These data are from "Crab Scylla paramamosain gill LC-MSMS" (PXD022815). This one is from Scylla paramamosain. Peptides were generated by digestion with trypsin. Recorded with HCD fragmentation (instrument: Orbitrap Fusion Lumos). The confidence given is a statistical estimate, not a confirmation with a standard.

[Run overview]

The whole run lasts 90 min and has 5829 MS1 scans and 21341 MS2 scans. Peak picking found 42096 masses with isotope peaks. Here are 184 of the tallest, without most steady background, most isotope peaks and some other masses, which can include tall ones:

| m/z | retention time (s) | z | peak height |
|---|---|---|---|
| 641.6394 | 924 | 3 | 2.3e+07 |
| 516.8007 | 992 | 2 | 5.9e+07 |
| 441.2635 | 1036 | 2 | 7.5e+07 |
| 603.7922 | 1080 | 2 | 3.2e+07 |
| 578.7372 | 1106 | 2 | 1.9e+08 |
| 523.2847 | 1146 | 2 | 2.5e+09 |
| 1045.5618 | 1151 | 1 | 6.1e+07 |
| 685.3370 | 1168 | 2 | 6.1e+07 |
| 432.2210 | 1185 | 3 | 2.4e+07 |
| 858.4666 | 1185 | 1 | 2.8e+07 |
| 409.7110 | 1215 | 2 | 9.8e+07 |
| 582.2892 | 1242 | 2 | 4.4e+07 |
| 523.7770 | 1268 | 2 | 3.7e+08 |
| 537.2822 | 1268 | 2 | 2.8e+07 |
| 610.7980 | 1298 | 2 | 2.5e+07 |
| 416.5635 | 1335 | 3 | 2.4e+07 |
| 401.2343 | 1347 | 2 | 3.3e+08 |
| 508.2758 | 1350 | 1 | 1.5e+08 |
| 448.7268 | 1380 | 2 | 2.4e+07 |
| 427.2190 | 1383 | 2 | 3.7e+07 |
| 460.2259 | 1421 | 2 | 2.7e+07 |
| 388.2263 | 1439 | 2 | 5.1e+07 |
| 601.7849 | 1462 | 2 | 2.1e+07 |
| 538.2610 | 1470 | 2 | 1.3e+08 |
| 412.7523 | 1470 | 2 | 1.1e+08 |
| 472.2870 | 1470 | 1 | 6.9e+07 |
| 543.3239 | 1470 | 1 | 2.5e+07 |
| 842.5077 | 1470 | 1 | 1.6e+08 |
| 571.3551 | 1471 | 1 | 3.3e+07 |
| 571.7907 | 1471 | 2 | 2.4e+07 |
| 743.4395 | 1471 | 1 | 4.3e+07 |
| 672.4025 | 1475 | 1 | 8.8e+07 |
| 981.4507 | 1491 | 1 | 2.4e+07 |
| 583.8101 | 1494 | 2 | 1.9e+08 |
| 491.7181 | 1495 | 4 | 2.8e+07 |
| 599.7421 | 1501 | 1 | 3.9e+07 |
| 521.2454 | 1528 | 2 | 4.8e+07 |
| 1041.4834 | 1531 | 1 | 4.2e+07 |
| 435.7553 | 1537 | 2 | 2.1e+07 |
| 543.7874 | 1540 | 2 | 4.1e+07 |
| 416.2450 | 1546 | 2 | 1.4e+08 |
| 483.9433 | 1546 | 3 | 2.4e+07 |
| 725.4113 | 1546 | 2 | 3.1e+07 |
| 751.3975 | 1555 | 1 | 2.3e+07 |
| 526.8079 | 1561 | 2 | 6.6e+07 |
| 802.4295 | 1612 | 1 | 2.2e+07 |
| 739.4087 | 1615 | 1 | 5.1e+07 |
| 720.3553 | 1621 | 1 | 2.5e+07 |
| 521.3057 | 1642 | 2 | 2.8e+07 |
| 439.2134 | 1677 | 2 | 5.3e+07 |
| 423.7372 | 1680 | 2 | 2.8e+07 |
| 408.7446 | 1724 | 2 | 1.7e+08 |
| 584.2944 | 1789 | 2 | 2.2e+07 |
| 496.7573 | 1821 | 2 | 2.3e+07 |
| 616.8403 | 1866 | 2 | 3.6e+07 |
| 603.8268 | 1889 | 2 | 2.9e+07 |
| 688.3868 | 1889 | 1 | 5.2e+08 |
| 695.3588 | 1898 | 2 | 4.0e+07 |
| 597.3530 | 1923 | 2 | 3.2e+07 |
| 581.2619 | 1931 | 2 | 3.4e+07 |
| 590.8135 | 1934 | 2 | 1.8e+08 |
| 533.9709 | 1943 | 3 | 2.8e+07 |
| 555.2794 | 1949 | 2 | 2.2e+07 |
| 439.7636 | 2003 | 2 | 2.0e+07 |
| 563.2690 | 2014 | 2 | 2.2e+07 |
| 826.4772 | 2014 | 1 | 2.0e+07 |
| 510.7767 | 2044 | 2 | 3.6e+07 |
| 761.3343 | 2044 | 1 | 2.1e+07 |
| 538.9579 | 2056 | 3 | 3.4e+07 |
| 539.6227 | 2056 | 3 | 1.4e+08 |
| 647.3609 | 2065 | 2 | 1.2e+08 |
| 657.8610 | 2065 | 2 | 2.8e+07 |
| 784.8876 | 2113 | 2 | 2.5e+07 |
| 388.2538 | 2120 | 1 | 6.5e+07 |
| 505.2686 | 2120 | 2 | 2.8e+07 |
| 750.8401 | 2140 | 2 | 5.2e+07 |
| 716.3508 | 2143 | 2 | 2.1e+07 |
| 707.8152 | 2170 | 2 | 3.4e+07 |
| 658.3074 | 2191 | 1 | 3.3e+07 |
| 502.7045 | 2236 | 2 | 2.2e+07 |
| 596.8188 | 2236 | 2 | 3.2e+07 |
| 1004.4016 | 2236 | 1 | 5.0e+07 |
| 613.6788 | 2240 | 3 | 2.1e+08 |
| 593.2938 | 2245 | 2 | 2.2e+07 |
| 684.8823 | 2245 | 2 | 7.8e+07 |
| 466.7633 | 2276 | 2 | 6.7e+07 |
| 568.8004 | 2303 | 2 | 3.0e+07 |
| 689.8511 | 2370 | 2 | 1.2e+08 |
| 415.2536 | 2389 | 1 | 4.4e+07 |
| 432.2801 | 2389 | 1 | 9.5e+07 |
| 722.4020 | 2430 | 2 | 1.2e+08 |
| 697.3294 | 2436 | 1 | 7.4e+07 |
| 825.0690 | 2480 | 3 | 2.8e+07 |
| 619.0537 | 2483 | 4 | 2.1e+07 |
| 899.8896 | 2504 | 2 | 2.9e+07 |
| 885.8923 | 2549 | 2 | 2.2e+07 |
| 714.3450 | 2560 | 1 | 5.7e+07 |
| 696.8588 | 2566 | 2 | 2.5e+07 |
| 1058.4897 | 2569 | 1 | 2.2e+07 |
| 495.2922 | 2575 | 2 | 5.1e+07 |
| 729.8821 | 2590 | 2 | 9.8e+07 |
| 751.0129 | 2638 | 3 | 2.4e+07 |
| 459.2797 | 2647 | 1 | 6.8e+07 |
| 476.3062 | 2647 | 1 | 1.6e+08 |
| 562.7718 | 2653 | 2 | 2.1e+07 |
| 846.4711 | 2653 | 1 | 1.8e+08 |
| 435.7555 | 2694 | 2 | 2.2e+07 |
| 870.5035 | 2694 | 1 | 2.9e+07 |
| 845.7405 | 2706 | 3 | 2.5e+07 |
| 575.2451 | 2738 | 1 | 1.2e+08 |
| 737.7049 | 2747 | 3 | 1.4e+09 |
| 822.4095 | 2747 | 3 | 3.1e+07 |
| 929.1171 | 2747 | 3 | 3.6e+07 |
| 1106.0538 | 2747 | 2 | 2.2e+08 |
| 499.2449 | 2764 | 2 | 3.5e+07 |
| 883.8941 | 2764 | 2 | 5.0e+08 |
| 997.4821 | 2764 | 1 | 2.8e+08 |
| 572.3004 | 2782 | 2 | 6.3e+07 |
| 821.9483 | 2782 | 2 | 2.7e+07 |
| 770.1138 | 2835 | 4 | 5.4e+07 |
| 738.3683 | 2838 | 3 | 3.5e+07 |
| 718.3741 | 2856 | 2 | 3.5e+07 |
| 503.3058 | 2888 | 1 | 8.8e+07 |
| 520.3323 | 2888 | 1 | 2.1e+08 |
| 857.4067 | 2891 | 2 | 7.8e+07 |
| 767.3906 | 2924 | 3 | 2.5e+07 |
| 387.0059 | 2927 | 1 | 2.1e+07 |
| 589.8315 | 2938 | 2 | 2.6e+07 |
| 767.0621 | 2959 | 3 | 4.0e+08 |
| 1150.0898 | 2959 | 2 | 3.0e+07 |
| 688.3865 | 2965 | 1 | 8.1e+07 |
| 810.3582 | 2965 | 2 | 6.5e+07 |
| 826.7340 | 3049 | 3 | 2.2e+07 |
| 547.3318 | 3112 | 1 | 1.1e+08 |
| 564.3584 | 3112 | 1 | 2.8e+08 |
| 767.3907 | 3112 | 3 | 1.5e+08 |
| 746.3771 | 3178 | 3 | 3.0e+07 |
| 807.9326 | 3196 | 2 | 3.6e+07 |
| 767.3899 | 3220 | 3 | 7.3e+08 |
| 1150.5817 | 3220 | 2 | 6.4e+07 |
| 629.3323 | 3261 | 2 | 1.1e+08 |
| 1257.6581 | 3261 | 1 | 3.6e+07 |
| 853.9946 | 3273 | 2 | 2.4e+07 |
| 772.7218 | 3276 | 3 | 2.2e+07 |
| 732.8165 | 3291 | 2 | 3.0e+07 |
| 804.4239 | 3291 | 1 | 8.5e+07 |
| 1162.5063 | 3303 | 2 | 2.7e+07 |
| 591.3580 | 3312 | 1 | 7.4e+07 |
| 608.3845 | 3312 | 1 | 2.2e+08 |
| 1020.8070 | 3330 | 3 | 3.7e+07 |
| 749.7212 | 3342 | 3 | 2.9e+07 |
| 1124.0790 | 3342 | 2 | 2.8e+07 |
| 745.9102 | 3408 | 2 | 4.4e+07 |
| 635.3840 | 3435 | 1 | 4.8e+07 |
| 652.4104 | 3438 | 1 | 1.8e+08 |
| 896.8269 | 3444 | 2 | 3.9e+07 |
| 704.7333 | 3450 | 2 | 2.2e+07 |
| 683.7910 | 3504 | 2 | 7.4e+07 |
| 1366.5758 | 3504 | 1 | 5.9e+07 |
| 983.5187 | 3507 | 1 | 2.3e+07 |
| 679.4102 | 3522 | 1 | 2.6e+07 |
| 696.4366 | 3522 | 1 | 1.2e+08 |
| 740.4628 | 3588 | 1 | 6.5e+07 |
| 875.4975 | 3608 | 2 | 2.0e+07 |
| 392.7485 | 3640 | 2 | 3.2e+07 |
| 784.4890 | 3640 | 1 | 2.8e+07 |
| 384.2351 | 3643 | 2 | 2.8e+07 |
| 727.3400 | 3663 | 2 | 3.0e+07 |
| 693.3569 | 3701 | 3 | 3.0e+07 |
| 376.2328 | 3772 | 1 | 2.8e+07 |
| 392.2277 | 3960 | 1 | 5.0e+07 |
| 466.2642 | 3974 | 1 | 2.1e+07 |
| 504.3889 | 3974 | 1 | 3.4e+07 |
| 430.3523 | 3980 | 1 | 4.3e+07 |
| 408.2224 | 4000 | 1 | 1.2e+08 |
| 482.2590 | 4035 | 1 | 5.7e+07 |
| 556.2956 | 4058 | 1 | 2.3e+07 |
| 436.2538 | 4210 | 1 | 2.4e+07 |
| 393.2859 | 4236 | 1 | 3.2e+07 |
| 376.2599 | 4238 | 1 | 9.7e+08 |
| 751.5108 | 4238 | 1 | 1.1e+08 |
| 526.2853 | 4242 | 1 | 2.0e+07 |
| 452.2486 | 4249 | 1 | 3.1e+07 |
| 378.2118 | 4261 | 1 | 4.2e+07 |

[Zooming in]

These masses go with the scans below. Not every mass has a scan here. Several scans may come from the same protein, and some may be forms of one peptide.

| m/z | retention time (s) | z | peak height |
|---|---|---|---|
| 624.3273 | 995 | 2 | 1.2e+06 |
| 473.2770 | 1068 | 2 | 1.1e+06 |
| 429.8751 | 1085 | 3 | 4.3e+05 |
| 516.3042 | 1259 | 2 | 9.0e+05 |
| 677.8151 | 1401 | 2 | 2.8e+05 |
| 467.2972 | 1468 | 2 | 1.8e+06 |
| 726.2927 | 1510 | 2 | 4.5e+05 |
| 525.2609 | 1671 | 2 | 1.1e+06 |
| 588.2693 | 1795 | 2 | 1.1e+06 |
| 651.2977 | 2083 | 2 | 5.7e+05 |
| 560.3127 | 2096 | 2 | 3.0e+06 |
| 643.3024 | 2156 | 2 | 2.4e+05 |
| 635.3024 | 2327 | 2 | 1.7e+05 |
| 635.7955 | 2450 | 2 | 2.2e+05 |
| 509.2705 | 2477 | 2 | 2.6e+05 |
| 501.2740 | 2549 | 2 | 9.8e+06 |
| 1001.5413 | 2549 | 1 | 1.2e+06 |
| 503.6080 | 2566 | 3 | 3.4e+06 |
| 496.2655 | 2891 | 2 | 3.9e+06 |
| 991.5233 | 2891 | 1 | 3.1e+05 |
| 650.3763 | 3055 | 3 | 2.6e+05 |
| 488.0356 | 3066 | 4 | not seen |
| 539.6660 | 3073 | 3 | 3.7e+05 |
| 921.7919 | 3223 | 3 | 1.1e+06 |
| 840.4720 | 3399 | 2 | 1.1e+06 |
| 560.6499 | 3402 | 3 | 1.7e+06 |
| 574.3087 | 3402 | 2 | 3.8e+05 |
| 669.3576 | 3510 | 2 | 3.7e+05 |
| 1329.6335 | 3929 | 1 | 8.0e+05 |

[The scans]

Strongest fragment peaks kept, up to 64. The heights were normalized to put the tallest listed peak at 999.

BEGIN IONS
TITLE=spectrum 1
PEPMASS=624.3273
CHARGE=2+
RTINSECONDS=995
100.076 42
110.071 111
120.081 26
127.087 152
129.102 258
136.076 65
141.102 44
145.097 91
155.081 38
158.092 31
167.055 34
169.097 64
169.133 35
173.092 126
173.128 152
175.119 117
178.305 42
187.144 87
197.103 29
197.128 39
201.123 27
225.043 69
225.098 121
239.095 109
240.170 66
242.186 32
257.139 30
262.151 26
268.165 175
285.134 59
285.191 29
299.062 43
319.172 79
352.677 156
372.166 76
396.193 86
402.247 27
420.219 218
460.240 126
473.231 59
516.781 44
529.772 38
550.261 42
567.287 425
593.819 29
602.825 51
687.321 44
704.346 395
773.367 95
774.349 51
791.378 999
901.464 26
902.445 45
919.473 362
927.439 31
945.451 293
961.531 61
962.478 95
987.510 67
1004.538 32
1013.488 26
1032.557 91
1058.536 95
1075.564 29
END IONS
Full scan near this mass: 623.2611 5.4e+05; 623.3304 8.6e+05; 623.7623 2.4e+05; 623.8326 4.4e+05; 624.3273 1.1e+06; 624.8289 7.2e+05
Fragment annotation:
  791.378 y7
  567.287 y5
  704.346 y6
  919.473 y8
  420.219 y4
  352.677 y6^2
  460.240 y8^2
  225.098 int. SH
  175.119 y1
  110.071 imm(H)
  773.367 y7-H2O
  1032.557 y9
  396.193 y7^2
  319.172 y3
  372.166 int. SHF
  285.134 int. HF
  774.349 y7-NH3
  902.445 y8-NH3
  516.781 y9^2
  687.321 y6-NH3
  550.261 y5-NH3
  242.186 int. IK
  158.092 y1-NH3
  257.139 int. HF-CO
  197.103 int. SH-CO
  120.081 imm(F)
  901.464 y8-H2O
  262.151 y2
Suggested sequence: [+43.0058]-ATIKSHFTGSR [possible, 55%]; else ATIK[+43.0058]SHFTGSR [unlikely, 25%]; else something unlisted [unlikely, 20%]
Same sequence; the site is what is uncertain.

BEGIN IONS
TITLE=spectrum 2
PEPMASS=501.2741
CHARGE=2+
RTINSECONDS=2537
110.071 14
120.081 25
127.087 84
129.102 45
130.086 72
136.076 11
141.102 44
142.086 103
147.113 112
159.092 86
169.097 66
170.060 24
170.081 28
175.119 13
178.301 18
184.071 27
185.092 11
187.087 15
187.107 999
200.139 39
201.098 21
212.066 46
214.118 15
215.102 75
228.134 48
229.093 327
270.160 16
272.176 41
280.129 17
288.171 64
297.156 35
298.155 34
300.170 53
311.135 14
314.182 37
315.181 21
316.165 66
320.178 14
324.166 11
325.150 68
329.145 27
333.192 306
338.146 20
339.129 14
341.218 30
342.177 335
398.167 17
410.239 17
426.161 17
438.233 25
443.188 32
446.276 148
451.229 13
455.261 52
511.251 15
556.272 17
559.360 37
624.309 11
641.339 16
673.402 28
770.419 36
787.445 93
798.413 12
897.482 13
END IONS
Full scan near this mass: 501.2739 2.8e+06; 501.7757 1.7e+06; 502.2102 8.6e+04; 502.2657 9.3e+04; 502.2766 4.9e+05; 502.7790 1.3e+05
Fragment annotation:
  187.107 a2
  342.177 int. NNI
  229.093 int. NN
  333.192 y2
  446.276 y3
  147.113 y1
  787.445 y6
  159.092 imm(W)
  215.102 b2
  130.086 y1-NH3
  316.165 y2-NH3
  300.170 int. LW
  455.261 int. NNIL
  228.134 int. NI
  129.102 y1-H2O
  272.176 int. LW-CO
  200.139 int. NI-CO
  559.360 y4
  770.419 y6-NH3
  443.188 b4
  341.218 int. NIL
  673.402 y5
  329.145 b3
  315.181 y2-H2O
  201.098 int. NN-CO
  426.161 b4-NH3
  556.272 b5
  214.118 int. VN
  311.135 b3-H2O
Suggested sequence: DVNNILWK [confident, 99%]

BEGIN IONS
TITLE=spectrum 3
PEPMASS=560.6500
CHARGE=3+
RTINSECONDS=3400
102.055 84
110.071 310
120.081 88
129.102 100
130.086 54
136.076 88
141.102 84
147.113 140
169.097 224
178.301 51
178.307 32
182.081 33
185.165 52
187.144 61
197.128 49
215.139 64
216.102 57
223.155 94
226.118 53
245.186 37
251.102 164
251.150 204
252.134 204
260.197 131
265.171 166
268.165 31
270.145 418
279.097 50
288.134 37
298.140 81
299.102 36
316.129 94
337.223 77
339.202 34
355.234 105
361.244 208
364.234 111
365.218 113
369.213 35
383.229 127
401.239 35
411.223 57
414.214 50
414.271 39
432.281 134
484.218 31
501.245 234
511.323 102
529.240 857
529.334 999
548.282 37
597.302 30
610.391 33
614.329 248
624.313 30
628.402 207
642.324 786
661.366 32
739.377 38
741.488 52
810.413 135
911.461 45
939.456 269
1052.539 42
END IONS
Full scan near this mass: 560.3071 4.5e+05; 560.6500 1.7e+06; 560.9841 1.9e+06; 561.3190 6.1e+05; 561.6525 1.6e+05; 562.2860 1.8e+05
Fragment annotation:
  529.334 y5
  529.240 b4
  642.324 b5
  270.145 int. PAT
  110.071 imm(H)
  939.456 b8
  614.329 a5
  501.245 a4
  169.097 int. PA
  361.244 y3
  628.402 y6
  251.150 int. LH
  252.134 int. PAT-H2O
  265.171 y5^2
  251.102 a2
  147.113 y1
  810.413 b7
  432.281 y4
  260.197 y2
  383.229 int. PATL
  364.234 int. LHL
  511.323 y5-H2O
  129.102 y1-H2O
  223.155 int. LH-CO
  136.076 imm(Y)
  141.102 int. PA-CO
  102.055 imm(E)
  298.140 int. PAE
  215.139 int. TL
  187.144 int. TL-CO
  411.223 int. LPAE
  130.086 y1-NH3
  741.488 y7
  279.097 b2
  414.214 int. YLH
  197.128 int. VP
  911.461 a8
  1052.539 b9
  414.271 y4-H2O
  739.377 b6
  369.213 int. VPAT
  610.391 y6-H2O
  268.165 int. VPA
  624.313 b5-H2O
Suggested sequence: DYLHLPAEIVPATLK [confident, 99%]

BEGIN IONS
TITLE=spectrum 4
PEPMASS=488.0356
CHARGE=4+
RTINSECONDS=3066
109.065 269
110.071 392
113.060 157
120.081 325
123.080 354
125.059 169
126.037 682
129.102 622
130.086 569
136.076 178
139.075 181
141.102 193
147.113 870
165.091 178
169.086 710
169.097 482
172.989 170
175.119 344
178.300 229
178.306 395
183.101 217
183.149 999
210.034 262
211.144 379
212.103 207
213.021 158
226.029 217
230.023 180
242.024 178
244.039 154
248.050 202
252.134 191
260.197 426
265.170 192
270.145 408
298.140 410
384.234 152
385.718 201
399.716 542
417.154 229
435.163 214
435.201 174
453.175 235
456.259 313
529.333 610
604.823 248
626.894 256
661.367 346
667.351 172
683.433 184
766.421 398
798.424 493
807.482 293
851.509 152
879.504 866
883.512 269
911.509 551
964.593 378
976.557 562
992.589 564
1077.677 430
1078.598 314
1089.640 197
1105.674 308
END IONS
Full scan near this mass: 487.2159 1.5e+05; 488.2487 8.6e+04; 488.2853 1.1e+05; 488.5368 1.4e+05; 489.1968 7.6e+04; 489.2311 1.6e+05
Compared with scan 3, the neutral mass is about 269.19 Da heavier. Recurring here: that scan's y1, y2, y5 and y5^2. Shifted by that mass: that scan's b4 to 798.424 (b6 here), b5 to 911.509 (b7 here).
Fragment annotation:
  147.113 y1
  129.102 y1-H2O
  529.333 y5
  130.086 y1-NH3
  911.509 b7
  399.716 b6^2
  798.424 b6
  260.197 y2
  298.140 int. PAE
  270.145 int. PAT
  110.071 imm(H)
  661.367 b5
  456.259 b7^2
  883.512 a7
  604.823 b10^2
  265.170 y5^2
  252.134 int. PAT-H2O
  136.076 imm(Y)
  435.201 int. RDY
Suggested sequence: LRDYLHLPAEIVPATLK [probable, 90%]

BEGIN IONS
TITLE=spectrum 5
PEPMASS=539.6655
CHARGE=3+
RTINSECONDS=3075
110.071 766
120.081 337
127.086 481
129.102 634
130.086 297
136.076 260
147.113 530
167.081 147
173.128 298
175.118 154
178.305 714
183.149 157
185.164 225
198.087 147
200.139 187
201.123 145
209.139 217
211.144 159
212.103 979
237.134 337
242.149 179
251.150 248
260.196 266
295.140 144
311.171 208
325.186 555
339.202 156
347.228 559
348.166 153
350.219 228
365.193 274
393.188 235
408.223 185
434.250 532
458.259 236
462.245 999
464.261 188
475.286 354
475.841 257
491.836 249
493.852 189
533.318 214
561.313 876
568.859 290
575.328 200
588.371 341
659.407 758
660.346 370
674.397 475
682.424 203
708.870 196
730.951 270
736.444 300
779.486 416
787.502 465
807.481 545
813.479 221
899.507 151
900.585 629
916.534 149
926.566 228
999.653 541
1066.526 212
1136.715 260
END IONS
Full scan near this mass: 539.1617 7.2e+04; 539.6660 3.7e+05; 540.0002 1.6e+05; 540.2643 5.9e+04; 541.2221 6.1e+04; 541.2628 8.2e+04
Fragment annotation: no ion series assigned
Suggested sequence: no confident match

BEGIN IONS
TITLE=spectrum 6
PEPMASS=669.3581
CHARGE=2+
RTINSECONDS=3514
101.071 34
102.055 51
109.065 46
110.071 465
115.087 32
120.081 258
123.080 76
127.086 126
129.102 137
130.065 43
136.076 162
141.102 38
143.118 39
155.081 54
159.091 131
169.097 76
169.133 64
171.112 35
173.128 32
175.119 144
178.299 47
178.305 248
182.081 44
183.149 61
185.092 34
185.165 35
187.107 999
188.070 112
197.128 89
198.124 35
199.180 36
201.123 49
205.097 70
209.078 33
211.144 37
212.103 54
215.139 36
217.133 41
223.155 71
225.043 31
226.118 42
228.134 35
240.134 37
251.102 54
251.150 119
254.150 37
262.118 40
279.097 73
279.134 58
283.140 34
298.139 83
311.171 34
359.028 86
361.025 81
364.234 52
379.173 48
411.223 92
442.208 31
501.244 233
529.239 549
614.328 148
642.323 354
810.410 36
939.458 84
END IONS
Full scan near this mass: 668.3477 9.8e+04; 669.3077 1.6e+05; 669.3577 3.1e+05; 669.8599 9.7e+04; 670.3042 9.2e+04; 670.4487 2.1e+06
Relative to scan 3, this peptide measures about 342.23 Da lighter. Shared peaks include scan 3's b2, b4, b5, b7 and b8. Shifted by that mass: scan 3's y5 to 187.107 (y2 here).
Fragment annotation:
  187.107 y2
  529.239 b4
  110.071 imm(H)
  642.323 b5
  501.244 a4
  136.076 imm(Y)
  614.328 a5
  251.150 int. LH
  411.223 int. LPAE
  197.128 int. VP
  939.458 b8
  298.139 int. PAE
  169.097 y2-H2O
  279.097 b2
  223.155 int. LH-CO
  169.133 int. VP-CO
  183.149 int. LP-CO
  251.102 a2
  364.234 int. LHL
  102.055 imm(E)
  211.144 int. LP
  810.410 b7
Suggested sequence: DYLHLPAEIVPA [confident, 98%]

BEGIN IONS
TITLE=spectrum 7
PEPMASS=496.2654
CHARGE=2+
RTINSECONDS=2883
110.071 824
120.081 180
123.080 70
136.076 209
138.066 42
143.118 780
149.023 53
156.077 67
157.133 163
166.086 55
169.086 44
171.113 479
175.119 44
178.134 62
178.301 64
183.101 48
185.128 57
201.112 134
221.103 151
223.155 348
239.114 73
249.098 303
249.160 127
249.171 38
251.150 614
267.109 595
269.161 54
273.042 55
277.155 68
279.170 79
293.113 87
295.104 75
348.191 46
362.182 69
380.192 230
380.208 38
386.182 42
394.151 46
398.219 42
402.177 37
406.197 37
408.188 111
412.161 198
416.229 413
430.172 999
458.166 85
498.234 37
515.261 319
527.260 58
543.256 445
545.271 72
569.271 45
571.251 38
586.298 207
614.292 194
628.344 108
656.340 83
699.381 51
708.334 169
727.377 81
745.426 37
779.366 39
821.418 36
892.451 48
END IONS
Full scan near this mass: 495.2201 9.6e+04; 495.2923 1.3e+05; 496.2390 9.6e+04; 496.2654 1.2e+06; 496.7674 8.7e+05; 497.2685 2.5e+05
Fragment annotation:
  430.172 int. YEH
  110.071 imm(H)
  143.118 a2
  171.113 b2
  543.256 int. IYEH
  416.229 y3
  380.192 int. EHL
  136.076 imm(Y)
  412.161 int. YEH-H2O
  120.081 imm(F)
  708.334 y5
  279.170 y2
  545.271 y4
  362.182 int. EHL-H2O
  527.260 y4-H2O
  166.086 y1
  892.451 y7
  348.191 int. AIY
  398.219 y3-H2O
  406.197 int. IYE
  821.418 y6
Suggested sequence: VAIYEHLF [confident, 99%]

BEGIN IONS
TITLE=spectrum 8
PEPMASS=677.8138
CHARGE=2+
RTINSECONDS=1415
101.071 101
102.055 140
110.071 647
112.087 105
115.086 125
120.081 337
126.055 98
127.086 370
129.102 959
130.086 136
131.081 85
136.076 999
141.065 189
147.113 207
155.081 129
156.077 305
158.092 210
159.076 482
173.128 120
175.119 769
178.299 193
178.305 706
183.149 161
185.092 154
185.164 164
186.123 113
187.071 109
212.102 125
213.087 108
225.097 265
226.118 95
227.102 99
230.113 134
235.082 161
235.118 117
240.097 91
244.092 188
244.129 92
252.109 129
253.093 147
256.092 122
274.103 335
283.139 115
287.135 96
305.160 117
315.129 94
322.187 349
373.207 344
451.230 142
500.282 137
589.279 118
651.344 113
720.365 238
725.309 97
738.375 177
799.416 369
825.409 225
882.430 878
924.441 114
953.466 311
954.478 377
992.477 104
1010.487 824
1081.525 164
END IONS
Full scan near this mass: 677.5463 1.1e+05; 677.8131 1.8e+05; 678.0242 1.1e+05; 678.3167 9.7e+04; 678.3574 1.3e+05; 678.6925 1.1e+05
Fragment annotation:
  882.430 y8
  1010.487 y10
  175.119 y1
  159.076 b2
  322.187 y2
  120.081 imm(F)
  274.103 b3
  953.466 y9
  720.365 y6-H2O
  825.409 y7
  158.092 y1-NH3
  141.065 b2-H2O
  244.092 int. GDA
  738.375 y6
  1081.525 y11
  451.230 y3
  102.055 imm(E)
  256.092 b3-H2O
  305.160 y2-NH3
  651.344 y5
  112.087 imm(R-NH3)
  992.477 y10-H2O
  315.129 int. DAGA
  131.081 a2
Suggested sequence: TGDAGAGSSTVEFR [confident, 99%]

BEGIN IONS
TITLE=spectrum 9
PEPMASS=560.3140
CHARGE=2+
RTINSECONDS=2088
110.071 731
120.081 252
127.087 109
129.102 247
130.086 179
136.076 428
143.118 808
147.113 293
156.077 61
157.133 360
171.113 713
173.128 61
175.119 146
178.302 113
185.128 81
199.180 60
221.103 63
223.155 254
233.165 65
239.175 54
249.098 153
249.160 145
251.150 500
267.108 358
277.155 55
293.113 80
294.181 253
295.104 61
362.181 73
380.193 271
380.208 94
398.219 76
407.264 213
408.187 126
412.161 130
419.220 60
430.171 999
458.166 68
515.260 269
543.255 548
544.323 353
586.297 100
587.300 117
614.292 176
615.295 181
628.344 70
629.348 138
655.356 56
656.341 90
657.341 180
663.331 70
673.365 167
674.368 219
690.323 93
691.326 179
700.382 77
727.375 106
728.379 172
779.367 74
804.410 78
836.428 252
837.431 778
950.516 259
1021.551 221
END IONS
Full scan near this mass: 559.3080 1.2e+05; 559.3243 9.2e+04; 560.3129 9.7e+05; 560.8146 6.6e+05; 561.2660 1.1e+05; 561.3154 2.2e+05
Relative to scan 7, this peptide measures about 128.10 Da heavier. The peaks in common include scan 7's b2. Shifted by that mass: scan 7's y1 to 294.181 (y2 here), y2 to 407.264 (y3 here), y3 to 544.323 (y4 here), y4 to 673.365 (y5 here), y5 to 836.428 (y6 here).
Fragment annotation:
  430.171 int. YEH
  143.118 a2
  110.071 imm(H)
  171.113 b2
  543.255 int. IYEH
  136.076 imm(Y)
  544.323 y4
  147.113 y1
  380.193 int. EHL
  294.181 y2
  836.428 y6
  120.081 imm(F)
  129.102 y1-H2O
  407.264 y3
  130.086 y1-NH3
  673.365 y5
  412.161 int. YEH-H2O
  656.341 y5-NH3
  398.219 int. HLF
  362.181 int. EHL-H2O
  655.356 y5-H2O
  277.155 y2-NH3
Suggested sequence: VAIYEHLFK [confident, 99%]

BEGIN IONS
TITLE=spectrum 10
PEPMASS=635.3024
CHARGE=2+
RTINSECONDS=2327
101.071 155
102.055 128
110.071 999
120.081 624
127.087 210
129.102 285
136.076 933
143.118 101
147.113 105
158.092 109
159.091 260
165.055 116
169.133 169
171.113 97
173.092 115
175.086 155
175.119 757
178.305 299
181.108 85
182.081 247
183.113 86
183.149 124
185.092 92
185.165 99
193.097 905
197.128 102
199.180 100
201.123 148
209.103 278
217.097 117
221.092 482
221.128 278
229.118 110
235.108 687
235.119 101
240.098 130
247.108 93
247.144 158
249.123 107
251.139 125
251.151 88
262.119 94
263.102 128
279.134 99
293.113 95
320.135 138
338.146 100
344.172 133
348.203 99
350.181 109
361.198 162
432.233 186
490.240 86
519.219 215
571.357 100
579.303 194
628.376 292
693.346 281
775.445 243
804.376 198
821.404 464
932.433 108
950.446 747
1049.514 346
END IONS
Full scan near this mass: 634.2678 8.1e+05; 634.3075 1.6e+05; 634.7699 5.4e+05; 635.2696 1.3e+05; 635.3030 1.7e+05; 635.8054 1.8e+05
Fragment annotation:
  136.076 imm(Y)
  193.097 a2
  175.119 y1
  950.446 y7
  120.081 imm(F)
  221.092 b2
  821.404 y6
  1049.514 y8
  693.346 y5
  159.091 imm(W)
  519.219 int. EQNF
  804.376 y6-NH3
  579.303 y4
  432.233 y3
  361.198 y2
  101.071 imm(Q)
  201.123 int. VE-CO
  344.172 y2-NH3
  102.055 imm(E)
  229.118 int. VE
  158.092 y1-NH3
  932.433 y7-H2O
  262.119 int. NF
Suggested sequence: GYVEQNFAWR [confident, 99%]

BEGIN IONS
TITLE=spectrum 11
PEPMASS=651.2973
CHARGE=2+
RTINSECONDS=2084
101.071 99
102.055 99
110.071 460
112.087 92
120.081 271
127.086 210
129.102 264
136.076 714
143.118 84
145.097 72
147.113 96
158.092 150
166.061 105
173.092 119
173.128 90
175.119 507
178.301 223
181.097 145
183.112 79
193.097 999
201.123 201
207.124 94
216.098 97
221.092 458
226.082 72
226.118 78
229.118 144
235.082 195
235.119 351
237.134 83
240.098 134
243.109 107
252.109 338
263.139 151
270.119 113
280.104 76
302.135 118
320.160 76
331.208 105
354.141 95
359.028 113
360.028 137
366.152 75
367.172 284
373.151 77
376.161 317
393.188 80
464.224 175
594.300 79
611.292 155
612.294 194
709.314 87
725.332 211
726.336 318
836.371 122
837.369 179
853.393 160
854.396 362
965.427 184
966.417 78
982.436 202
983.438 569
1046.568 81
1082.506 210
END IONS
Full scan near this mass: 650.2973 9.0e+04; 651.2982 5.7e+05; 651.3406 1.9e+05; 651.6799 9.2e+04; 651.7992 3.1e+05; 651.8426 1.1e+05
Compared with scan 10, this peptide measures about 31.99 Da heavier. Shared peaks include that scan's b2 and y1. Shifted by that mass: scan 10's y2 to 393.188, y3 to 464.224, y4 to 611.292, y5 to 725.332, y6 to 853.393.
Fragment annotation:
  193.097 a2
  136.076 imm(Y)
  175.119 y1
  221.092 b2
  376.161 y2-NH3
  120.081 imm(F)
  725.332 y5
  982.436 y7
  464.224 y3
  853.393 y6
  611.292 y4
  158.092 y1-NH3
  836.371 y6-NH3
  102.055 imm(E)
  101.071 imm(Q)
  112.087 imm(R-NH3)
  393.188 y2
  320.160 b3
Suggested sequence: GYVEQNFAW[+31.9898]R [probable, 90%]

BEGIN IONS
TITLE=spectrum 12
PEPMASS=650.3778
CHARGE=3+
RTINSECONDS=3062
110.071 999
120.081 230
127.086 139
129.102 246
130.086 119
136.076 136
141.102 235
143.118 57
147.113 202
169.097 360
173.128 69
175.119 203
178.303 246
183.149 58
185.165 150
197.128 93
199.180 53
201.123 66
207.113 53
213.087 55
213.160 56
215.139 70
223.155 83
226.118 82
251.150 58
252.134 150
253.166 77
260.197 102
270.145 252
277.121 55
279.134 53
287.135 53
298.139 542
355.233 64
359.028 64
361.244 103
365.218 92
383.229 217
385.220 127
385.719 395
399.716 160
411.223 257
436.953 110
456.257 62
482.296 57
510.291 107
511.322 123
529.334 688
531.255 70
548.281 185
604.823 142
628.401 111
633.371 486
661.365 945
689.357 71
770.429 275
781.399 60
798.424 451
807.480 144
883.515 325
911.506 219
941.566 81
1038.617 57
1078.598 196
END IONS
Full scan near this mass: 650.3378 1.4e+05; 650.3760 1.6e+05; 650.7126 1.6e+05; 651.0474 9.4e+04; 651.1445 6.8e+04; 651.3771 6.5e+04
Same neutral mass as scan 4, in a different charge state and at about the same time. Shared peaks include scan 4's b6, b6^2, b7, b7^2, b10^2, y1, y2 and y5.
Fragment annotation:
  110.071 imm(H)
  661.365 b5
  529.334 y5
  298.139 int. PAE
  633.371 a5
  798.424 b6
  169.097 int. PA
  883.515 a7
  770.429 a6
  411.223 int. LPAE
  270.145 int. PAT
  129.102 y1-H2O
  141.102 int. PA-CO
  911.506 b7
  383.229 int. PATL
  147.113 y1
  548.281 b4
  399.716 b6^2
  252.134 int. PAT-H2O
  185.165 int. IV-CO
  604.823 b10^2
  127.086 b2-NH3^2
  136.076 imm(Y)
  385.220 b3
  511.322 y5-H2O
  130.086 y1-NH3
  628.401 y6
  510.291 int. PAEIV
  361.244 y3
  260.197 y2
  197.128 int. VP
  223.155 int. LH-CO
  941.566 y9
  253.166 b2-NH3
  215.139 int. TL
  531.255 b4-NH3
  456.257 b7^2
  781.399 b6-NH3
  251.150 int. LH
  1038.617 y10
  213.160 int. IV
Suggested sequence: LRDYLHLPAEIVPATLK [confident, 99%]

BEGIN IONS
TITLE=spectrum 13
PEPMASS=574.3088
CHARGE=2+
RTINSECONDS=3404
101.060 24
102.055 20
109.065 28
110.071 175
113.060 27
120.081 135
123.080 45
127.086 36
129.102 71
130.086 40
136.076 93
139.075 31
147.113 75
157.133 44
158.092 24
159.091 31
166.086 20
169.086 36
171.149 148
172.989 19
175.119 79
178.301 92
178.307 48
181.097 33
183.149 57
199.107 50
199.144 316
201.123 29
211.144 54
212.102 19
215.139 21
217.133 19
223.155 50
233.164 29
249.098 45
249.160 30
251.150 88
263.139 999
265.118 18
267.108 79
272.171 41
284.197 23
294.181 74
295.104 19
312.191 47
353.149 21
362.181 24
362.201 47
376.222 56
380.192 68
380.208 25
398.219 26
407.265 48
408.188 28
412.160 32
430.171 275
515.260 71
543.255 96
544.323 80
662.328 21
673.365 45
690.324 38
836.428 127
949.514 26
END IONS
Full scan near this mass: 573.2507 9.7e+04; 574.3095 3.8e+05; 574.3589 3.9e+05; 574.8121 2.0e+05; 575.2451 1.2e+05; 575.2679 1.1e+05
Against scan 9, this peptide measures about 27.99 Da heavier. The peaks in common include scan 9's y1, y2, y3, y4, y5 and y6. Shifted by that mass: that scan's b2 to 199.107.
Fragment annotation:
  430.171 int. YEH
  110.071 imm(H)
  120.081 imm(F)
  836.428 y6
  543.255 int. IYEH
  136.076 imm(Y)
  544.323 y4
  147.113 y1
  294.181 y2
  129.102 y1-H2O
  380.192 int. EHL
  199.107 b2
  407.265 y3
  312.191 b3
  673.365 y5
  130.086 y1-NH3
  181.097 b2-H2O
  412.160 int. YEH-H2O
  949.514 y7
  398.219 int. HLF
  362.181 int. EHL-H2O
  284.197 a3
  102.055 imm(E)
Suggested sequence: [+27.9949]-VAIYEHLFK [probable, 85%]; else something unlisted [unlikely, 15%]

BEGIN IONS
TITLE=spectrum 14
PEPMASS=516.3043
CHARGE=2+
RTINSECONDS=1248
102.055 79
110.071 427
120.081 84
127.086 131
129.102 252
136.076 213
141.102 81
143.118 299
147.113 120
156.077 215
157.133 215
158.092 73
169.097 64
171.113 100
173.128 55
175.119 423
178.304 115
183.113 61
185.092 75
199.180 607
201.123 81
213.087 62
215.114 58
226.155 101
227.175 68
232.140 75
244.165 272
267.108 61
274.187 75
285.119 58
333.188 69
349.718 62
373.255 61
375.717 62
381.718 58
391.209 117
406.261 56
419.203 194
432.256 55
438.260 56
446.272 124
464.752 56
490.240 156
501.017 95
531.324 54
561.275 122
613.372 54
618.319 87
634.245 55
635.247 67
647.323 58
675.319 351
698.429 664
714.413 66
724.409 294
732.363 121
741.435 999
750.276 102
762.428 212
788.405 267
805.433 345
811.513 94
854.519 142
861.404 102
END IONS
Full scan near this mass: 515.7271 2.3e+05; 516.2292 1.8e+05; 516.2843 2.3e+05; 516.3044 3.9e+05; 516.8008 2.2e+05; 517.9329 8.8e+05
Fragment annotation:
  741.435 y7-CH4SO
  199.180 a2
  175.119 y1
  805.433 y7
  788.405 y7-NH3
  854.519 y8-CH4SO
  274.187 y2
  158.092 y1-NH3
  227.175 b2
  373.255 y3
Suggested sequence: IIGGM[+15.9949]K[+43.0058]VVR [likely, 75%]; else [+43.0058]-IIGGM[+15.9949]KVVR [unlikely, 15%]
Same sequence; the site is what is uncertain.

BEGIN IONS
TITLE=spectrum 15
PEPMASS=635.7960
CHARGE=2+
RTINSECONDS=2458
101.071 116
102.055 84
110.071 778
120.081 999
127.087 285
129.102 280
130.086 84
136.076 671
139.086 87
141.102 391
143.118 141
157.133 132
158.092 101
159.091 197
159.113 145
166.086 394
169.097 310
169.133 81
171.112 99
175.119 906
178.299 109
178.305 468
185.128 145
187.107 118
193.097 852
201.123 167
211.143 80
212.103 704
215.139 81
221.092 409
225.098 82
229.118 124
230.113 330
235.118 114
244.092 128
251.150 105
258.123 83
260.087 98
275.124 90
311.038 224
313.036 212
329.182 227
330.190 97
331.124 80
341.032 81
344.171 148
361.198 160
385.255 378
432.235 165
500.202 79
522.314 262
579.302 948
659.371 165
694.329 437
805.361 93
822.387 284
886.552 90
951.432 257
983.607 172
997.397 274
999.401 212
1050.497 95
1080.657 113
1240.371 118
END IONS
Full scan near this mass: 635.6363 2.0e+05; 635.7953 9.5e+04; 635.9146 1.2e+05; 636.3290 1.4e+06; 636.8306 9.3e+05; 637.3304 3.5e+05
Relative to scan 10, the neutral mass is about 0.99 Da heavier. Recurring here: scan 10's b2, y1, y2, y3 and y4. Moved by the same mass: scan 10's y5 to 694.329, y6 to 822.387, y7 to 951.432, y8 to 1050.497.
Fragment annotation:
  120.081 imm(F)
  579.302 y4
  175.119 y1
  193.097 a2
  136.076 imm(Y)
  694.329 y5
  221.092 b2
  822.387 y6
  951.432 y7
  159.091 imm(W)
  201.123 int. VE-CO
  432.235 y3
  361.198 y2
  344.171 y2-NH3
  244.092 int. QN[+0.9840]
  229.118 int. VE
  101.071 imm(Q)
  158.092 y1-NH3
  1050.497 y8
  805.361 y6-NH3
  102.055 imm(E)
  258.123 int. AW
Suggested sequence: GYVEQN[+0.9840]FAWR [confident, 99%]

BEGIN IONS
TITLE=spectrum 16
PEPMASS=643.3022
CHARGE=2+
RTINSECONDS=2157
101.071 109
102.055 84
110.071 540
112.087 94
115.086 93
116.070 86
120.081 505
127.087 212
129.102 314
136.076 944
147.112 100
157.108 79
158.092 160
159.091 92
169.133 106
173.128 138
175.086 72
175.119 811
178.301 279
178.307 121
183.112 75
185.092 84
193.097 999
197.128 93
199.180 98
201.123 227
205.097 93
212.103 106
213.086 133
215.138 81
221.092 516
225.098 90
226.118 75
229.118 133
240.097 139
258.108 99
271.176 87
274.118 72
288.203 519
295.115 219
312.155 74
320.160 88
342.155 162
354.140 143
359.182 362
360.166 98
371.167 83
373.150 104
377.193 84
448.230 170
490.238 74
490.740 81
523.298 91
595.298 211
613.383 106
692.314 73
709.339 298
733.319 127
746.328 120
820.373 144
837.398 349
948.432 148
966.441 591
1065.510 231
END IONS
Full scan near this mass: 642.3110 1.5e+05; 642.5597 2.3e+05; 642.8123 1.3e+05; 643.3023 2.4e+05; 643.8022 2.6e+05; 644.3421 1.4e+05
Relative to scan 10, this peptide measures about 16.00 Da heavier. Recurring here: scan 10's b2 and y1. Shifted by that mass: scan 10's y2 to 377.193, y3 to 448.230, y4 to 595.298, y5 to 709.339, y6 to 837.398.
Fragment annotation:
  193.097 a2
  136.076 imm(Y)
  175.119 y1
  966.441 y7
  221.092 b2
  120.081 imm(F)
  359.182 y2-H2O
  837.398 y6
  709.339 y5
  1065.510 y8
  201.123 int. VE-CO
  595.298 y4
  448.230 y3
  158.092 y1-NH3
  948.432 y7-H2O
  240.097 int. EQ-H2O
  229.118 int. VE
  101.071 imm(Q)
  258.108 int. EQ
  360.166 y2-NH3
  112.087 imm(R-NH3)
  159.091 imm(W)
  320.160 b3
  377.193 y2
  102.055 imm(E)
  157.108 y1-H2O
  692.314 y5-NH3
  274.118 int. AW[+15.9949]
Suggested sequence: GYVEQNFAW[+15.9949]R [probable, 90%]

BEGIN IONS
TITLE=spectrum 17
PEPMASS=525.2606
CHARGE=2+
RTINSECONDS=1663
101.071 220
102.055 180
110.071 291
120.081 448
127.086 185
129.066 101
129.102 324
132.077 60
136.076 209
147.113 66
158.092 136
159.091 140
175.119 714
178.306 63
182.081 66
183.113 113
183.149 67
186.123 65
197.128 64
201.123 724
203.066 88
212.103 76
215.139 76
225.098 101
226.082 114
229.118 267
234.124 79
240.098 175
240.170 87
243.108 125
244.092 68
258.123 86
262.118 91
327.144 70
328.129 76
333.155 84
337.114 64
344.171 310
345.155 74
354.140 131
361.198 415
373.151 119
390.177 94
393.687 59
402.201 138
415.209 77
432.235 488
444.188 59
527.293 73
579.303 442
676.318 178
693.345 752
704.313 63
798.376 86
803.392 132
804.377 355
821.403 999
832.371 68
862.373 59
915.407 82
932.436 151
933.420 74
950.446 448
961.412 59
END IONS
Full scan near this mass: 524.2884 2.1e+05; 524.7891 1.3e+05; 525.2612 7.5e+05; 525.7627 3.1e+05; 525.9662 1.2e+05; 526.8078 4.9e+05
Relative to scan 10, the neutral mass is about 220.08 Da lighter. Recurring here: scan 10's y1, y2, y3, y4, y5, y6 and y7.
Fragment annotation:
  821.403 y6
  693.345 y5
  201.123 a2
  175.119 y1
  432.235 y3
  120.081 imm(F)
  950.446 y7
  579.303 y4
  361.198 y2
  804.377 y6-NH3
  344.171 y2-NH3
  229.118 b2
  101.071 imm(Q)
  102.055 imm(E)
  676.318 y5-NH3
  932.436 y7-H2O
  159.091 imm(W)
  158.092 y1-NH3
  243.108 int. QN
  390.177 int. QNF
  262.118 int. NF
  258.123 int. AW
  333.155 int. NFA
  234.124 int. NF-CO
  415.209 y3-NH3
  933.420 y7-NH3
Suggested sequence: VEQNFAWR [confident, 99%]

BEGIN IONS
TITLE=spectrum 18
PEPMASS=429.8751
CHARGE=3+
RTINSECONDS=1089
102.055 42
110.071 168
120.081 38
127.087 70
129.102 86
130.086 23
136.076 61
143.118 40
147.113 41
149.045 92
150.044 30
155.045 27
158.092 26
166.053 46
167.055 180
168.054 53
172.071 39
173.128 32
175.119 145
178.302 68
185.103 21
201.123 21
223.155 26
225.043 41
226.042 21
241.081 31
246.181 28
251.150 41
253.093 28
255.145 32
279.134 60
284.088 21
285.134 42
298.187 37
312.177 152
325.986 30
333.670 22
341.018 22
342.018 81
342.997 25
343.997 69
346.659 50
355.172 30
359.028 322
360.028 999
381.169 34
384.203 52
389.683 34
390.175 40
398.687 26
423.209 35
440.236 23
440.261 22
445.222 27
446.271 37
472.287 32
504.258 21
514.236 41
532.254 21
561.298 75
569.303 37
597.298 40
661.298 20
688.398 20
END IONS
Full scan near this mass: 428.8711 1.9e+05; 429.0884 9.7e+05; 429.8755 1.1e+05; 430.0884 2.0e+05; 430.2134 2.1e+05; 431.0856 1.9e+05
Fragment annotation:
  110.071 imm(H)
  312.177 y2
  175.119 y1
  102.055 imm(E)
  514.236 y4
  597.298 b5-CH4SO
  298.187 b2
  445.222 b3
  158.092 y1-NH3
  532.254 b4
  504.258 a4
  185.103 b1
  661.298 b5
Suggested sequence: [+27.9949]-RLM[+15.9949]SELSDHR [likely, 70%]; else something unlisted [unlikely, 30%]

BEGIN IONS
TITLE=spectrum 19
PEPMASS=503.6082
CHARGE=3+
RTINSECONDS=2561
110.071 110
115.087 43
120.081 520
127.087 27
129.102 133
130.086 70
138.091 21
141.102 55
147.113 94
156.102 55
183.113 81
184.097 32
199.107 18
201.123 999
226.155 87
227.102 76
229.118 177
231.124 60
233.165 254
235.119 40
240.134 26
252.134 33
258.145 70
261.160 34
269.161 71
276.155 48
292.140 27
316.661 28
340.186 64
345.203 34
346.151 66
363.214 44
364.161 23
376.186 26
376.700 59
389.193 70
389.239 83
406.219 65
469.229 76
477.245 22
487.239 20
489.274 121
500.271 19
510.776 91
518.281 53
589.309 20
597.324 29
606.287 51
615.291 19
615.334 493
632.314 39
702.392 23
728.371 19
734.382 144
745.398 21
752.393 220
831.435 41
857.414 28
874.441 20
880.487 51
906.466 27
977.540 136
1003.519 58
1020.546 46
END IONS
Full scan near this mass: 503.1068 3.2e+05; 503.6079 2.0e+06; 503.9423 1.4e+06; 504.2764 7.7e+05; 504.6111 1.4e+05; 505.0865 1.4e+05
Fragment annotation:
  201.123 a2
  120.081 imm(F)
  615.334 y5
  233.165 int. LF-CO
  752.393 y6
  229.118 b2
  734.382 y6-H2O
  129.102 y1-H2O
  489.274 b4
  110.071 imm(H)
  147.113 y1
  510.776 y8^2
  389.239 y3
  469.229 int. PELE
  227.102 int. PE
  269.161 int. PK[+43.0058]
  130.086 y1-NH3
  258.145 y2-H2O
  346.151 int. HPE-H2O
  406.219 int. PK[+43.0058]H
  340.186 int. PEL
  376.700 y6^2
  1003.519 y8-NH3
  518.281 y4
  276.155 y2
  1020.546 y8
  235.119 int. HP
  632.314 int. PK[+43.0058]HPE
  261.160 int. LF
  597.324 y5-H2O
  906.466 y7-NH3
  376.186 b3
  364.161 int. HPE
  477.245 int. HPEL
  745.398 int. PK[+43.0058]HPEL
  500.271 y4-H2O
  199.107 int. PE-CO
Suggested sequence: DLFLPK[+43.0058]HPELEK [likely, 80%]; else something unlisted [unlikely, 20%]

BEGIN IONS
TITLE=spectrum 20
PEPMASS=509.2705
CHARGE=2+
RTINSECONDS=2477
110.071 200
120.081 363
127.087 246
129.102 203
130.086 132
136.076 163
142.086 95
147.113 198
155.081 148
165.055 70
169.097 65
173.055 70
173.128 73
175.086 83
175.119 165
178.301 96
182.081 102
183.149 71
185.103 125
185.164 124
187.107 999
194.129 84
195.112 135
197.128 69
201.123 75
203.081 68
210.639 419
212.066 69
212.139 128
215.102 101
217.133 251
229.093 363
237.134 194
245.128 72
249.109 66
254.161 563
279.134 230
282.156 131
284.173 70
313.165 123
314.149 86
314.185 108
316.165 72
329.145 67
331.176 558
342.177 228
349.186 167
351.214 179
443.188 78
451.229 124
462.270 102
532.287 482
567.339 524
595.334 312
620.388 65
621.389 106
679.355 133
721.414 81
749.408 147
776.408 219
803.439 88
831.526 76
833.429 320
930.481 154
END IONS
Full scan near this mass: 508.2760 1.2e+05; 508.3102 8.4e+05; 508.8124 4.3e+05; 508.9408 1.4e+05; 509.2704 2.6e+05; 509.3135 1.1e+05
Compared with scan 2, the neutral mass is about 15.99 Da heavier. Recurring here: that scan's b2, b3, b4 and y1. Shifted by that mass: that scan's y2 to 349.186, y3 to 462.270, y6 to 803.439.
Fragment annotation:
  187.107 a2
  331.176 y2-H2O
  129.102 y1-H2O
  147.113 y1
  349.186 y2
  130.086 y1-NH3
  462.270 y3
  215.102 b2
  803.439 y6
  443.188 b4
  329.145 b3
Suggested sequence: DVNNILW[+15.9949]K [likely, 75%]; else something unlisted [unlikely, 25%]

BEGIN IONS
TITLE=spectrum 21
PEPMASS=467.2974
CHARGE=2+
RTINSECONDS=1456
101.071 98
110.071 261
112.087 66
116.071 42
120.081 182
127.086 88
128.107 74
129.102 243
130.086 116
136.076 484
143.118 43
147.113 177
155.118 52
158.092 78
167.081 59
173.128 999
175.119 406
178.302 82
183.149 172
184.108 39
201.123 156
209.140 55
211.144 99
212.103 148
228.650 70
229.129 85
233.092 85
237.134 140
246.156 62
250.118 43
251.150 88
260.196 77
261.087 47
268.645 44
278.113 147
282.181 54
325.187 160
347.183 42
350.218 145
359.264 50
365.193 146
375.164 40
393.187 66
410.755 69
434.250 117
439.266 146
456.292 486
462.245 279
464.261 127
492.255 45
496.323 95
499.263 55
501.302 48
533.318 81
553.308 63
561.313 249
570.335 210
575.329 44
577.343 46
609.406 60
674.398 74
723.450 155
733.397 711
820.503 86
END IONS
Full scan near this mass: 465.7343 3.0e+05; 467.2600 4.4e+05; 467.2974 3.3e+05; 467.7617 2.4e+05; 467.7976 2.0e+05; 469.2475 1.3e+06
Fragment annotation:
  110.071 imm(H)
  129.102 y1-H2O
  147.113 y1
  183.149 a2
  325.187 b3
  723.450 y6
  130.086 y1-NH3
  211.144 b2
  496.323 y4
  820.503 y7
  260.196 y2
  674.398 b6
  410.755 y7^2
  609.406 y5
  359.264 y3
  575.329 b5
Suggested sequence: IPNLHVIK [confident, 99%]

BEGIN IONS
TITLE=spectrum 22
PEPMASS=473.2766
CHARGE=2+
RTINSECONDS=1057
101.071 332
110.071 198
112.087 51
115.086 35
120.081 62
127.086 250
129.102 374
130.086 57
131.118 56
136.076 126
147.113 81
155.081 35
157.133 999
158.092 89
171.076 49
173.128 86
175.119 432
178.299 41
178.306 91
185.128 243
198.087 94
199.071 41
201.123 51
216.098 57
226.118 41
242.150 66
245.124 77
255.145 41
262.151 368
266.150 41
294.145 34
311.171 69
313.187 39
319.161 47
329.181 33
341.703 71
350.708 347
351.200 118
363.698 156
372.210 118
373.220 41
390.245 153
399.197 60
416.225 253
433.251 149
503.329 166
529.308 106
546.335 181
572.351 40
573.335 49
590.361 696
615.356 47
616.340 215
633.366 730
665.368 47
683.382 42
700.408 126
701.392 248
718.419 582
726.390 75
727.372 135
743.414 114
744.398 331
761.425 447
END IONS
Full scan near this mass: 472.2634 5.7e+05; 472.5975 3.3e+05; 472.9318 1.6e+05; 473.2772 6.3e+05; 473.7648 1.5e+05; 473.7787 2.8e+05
Fragment annotation:
  157.133 a2
  633.366 y5
  761.425 y6
  175.119 y1
  262.151 y2
  101.071 imm(Q)
  744.398 y6-NH3
  416.225 y3-NH3
  185.128 b2
  616.340 y5-NH3
  546.335 y4
  433.251 y3
  372.210 y6-H2O^2
  743.414 y6-H2O
  529.308 y4-NH3
  198.087 int. QS-H2O
  158.092 y1-NH3
  173.128 int. SL-CO
  245.124 y2-NH3
  311.171 int. LQS-H2O
  242.150 int. LQ
  216.098 int. QS
  112.087 imm(R-NH3)
  201.123 int. SL
  615.356 y5-H2O
  313.187 b3
  329.181 int. LQS
Suggested sequence: ALQSLK[+43.0058]SR [probable, 90%]

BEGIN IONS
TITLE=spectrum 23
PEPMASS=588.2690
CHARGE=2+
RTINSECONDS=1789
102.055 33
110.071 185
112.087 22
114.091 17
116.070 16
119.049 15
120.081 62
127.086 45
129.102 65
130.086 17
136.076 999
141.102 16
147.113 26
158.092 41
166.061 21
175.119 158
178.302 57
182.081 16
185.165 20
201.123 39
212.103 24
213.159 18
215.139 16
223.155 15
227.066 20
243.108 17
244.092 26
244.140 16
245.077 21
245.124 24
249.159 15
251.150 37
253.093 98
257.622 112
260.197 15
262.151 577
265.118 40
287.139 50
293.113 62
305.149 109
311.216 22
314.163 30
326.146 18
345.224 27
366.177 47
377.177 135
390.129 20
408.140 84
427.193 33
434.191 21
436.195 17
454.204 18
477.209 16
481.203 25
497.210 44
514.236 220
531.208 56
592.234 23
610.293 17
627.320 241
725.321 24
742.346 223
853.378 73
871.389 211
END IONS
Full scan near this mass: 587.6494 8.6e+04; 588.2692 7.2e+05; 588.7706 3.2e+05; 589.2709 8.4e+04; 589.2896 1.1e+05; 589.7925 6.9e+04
Fragment annotation:
  136.076 imm(Y)
  262.151 y2
  627.320 y5
  742.346 y6
  514.236 y4
  871.389 y7
  110.071 imm(H)
  175.119 y1
  377.177 y3
  257.622 y4^2
  305.149 b2
  253.093 int. HD
  408.140 int. YED
  853.378 y7-H2O
  293.113 int. YE
  531.208 b4-H2O
  287.139 b2-H2O
  366.177 int. DIH
  497.210 y4-NH3
  158.092 y1-NH3
  265.118 int. YE-CO
  251.150 int. IH
  427.193 y7-H2O^2
  102.055 imm(E)
  314.163 y5^2
  481.203 int. DIHD
  245.124 y2-NH3
  725.321 y6-NH3
  112.087 imm(R-NH3)
  245.077 int. ED
  434.191 b3
  227.066 int. ED-H2O
  390.129 int. YED-H2O
  114.091 a1
  610.293 y5-NH3
  436.195 y7^2
  244.140 y2-H2O
  223.155 int. IH-CO
Suggested sequence: [+27.9949]-IYEDIHDSR [probable, 85%]; else something unlisted [unlikely, 15%]

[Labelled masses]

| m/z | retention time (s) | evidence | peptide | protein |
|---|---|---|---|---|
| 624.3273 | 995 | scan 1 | [+43.0058]-ATIKSHFTGSR (uncertain) | Tyrosinase copper-binding domain-containing protein (A0AAW0T520), if the peptide is right |
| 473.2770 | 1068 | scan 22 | ALQSLK[+43.0058]SR | Plectin/eS10 N-terminal domain-containing protein (A0AAW0SY20) |
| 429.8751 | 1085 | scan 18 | [+27.9949]-RLM[+15.9949]SELSDHR (uncertain) | Tyrosinase copper-binding domain-containing protein (A0AAW0T520), if the peptide is right |
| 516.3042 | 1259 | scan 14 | IIGGM[+15.9949]K[+43.0058]VVR (site uncertain) | Peptidyl-prolyl cis-trans isomerase (A0AAW0SYE8) |
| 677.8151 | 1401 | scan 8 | TGDAGAGSSTVEFR | Plectin/eS10 N-terminal domain-containing protein (A0AAW0SY20) |
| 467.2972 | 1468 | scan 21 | IPNLHVIK | Plectin/eS10 N-terminal domain-containing protein (A0AAW0SY20) |
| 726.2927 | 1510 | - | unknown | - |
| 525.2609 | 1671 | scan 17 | VEQNFAWR | Plectin/eS10 N-terminal domain-containing protein (A0AAW0SY20) |
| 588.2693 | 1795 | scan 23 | [+27.9949]-IYEDIHDSR | Tyrosinase copper-binding domain-containing protein (A0AAW0T520) |
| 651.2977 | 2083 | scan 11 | GYVEQNFAW[+31.9898]R | Plectin/eS10 N-terminal domain-containing protein (A0AAW0SY20) |
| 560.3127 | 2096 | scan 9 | VAIYEHLFK | Plectin/eS10 N-terminal domain-containing protein (A0AAW0SY20) |
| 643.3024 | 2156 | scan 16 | GYVEQNFAW[+15.9949]R | Plectin/eS10 N-terminal domain-containing protein (A0AAW0SY20) |
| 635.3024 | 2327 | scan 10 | GYVEQNFAWR | Plectin/eS10 N-terminal domain-containing protein (A0AAW0SY20) |
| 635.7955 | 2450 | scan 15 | GYVEQN[+0.9840]FAWR | Plectin/eS10 N-terminal domain-containing protein (A0AAW0SY20) |
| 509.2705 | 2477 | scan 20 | DVNNILW[+15.9949]K (uncertain) | Tyrosinase copper-binding domain-containing protein (A0AAW0T520), if the peptide is right |
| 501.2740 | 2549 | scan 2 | DVNNILWK | Tyrosinase copper-binding domain-containing protein (A0AAW0T520) |
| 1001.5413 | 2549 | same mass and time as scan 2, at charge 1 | DVNNILWK | Tyrosinase copper-binding domain-containing protein (A0AAW0T520) |
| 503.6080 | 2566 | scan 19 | DLFLPK[+43.0058]HPELEK (uncertain) | Plectin/eS10 N-terminal domain-containing protein (A0AAW0SY20), if the peptide is right |
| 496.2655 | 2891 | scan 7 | VAIYEHLF | Plectin/eS10 N-terminal domain-containing protein (A0AAW0SY20) |
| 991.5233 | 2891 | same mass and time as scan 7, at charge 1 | VAIYEHLF | Plectin/eS10 N-terminal domain-containing protein (A0AAW0SY20) |
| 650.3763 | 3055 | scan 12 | LRDYLHLPAEIVPATLK | Plectin/eS10 N-terminal domain-containing protein (A0AAW0SY20) |
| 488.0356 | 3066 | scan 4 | LRDYLHLPAEIVPATLK | Plectin/eS10 N-terminal domain-containing protein (A0AAW0SY20) |
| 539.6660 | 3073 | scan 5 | unknown | - |
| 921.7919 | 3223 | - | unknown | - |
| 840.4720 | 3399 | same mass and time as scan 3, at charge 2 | DYLHLPAEIVPATLK | Plectin/eS10 N-terminal domain-containing protein (A0AAW0SY20) |
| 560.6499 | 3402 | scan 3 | DYLHLPAEIVPATLK | Plectin/eS10 N-terminal domain-containing protein (A0AAW0SY20) |
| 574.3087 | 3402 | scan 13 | [+27.9949]-VAIYEHLFK | Plectin/eS10 N-terminal domain-containing protein (A0AAW0SY20) |
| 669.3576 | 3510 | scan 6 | DYLHLPAEIVPA | Plectin/eS10 N-terminal domain-containing protein (A0AAW0SY20) |
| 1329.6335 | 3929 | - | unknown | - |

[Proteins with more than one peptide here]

- Scans 2 and 23: 2 peptides of Tyrosinase copper-binding domain-containing protein (O3P69_015327, A0AAW0T520). These scans cover residues 31-47 of its 668 residues. Scans 1, 18 and 20 may belong here too.
- Scans 3, 4, 6, 7, 8, 9, 10, 11, 12, 13, 15, 16, 17, 21 and 22: 10 peptides of Plectin/eS10 N-terminal domain-containing protein (O3P69_016606, A0AAW0SY20). These scans cover residues 9-17, 38-63, 77-93 and 131-144 of its 155 residues. Scan 19 may belong here too.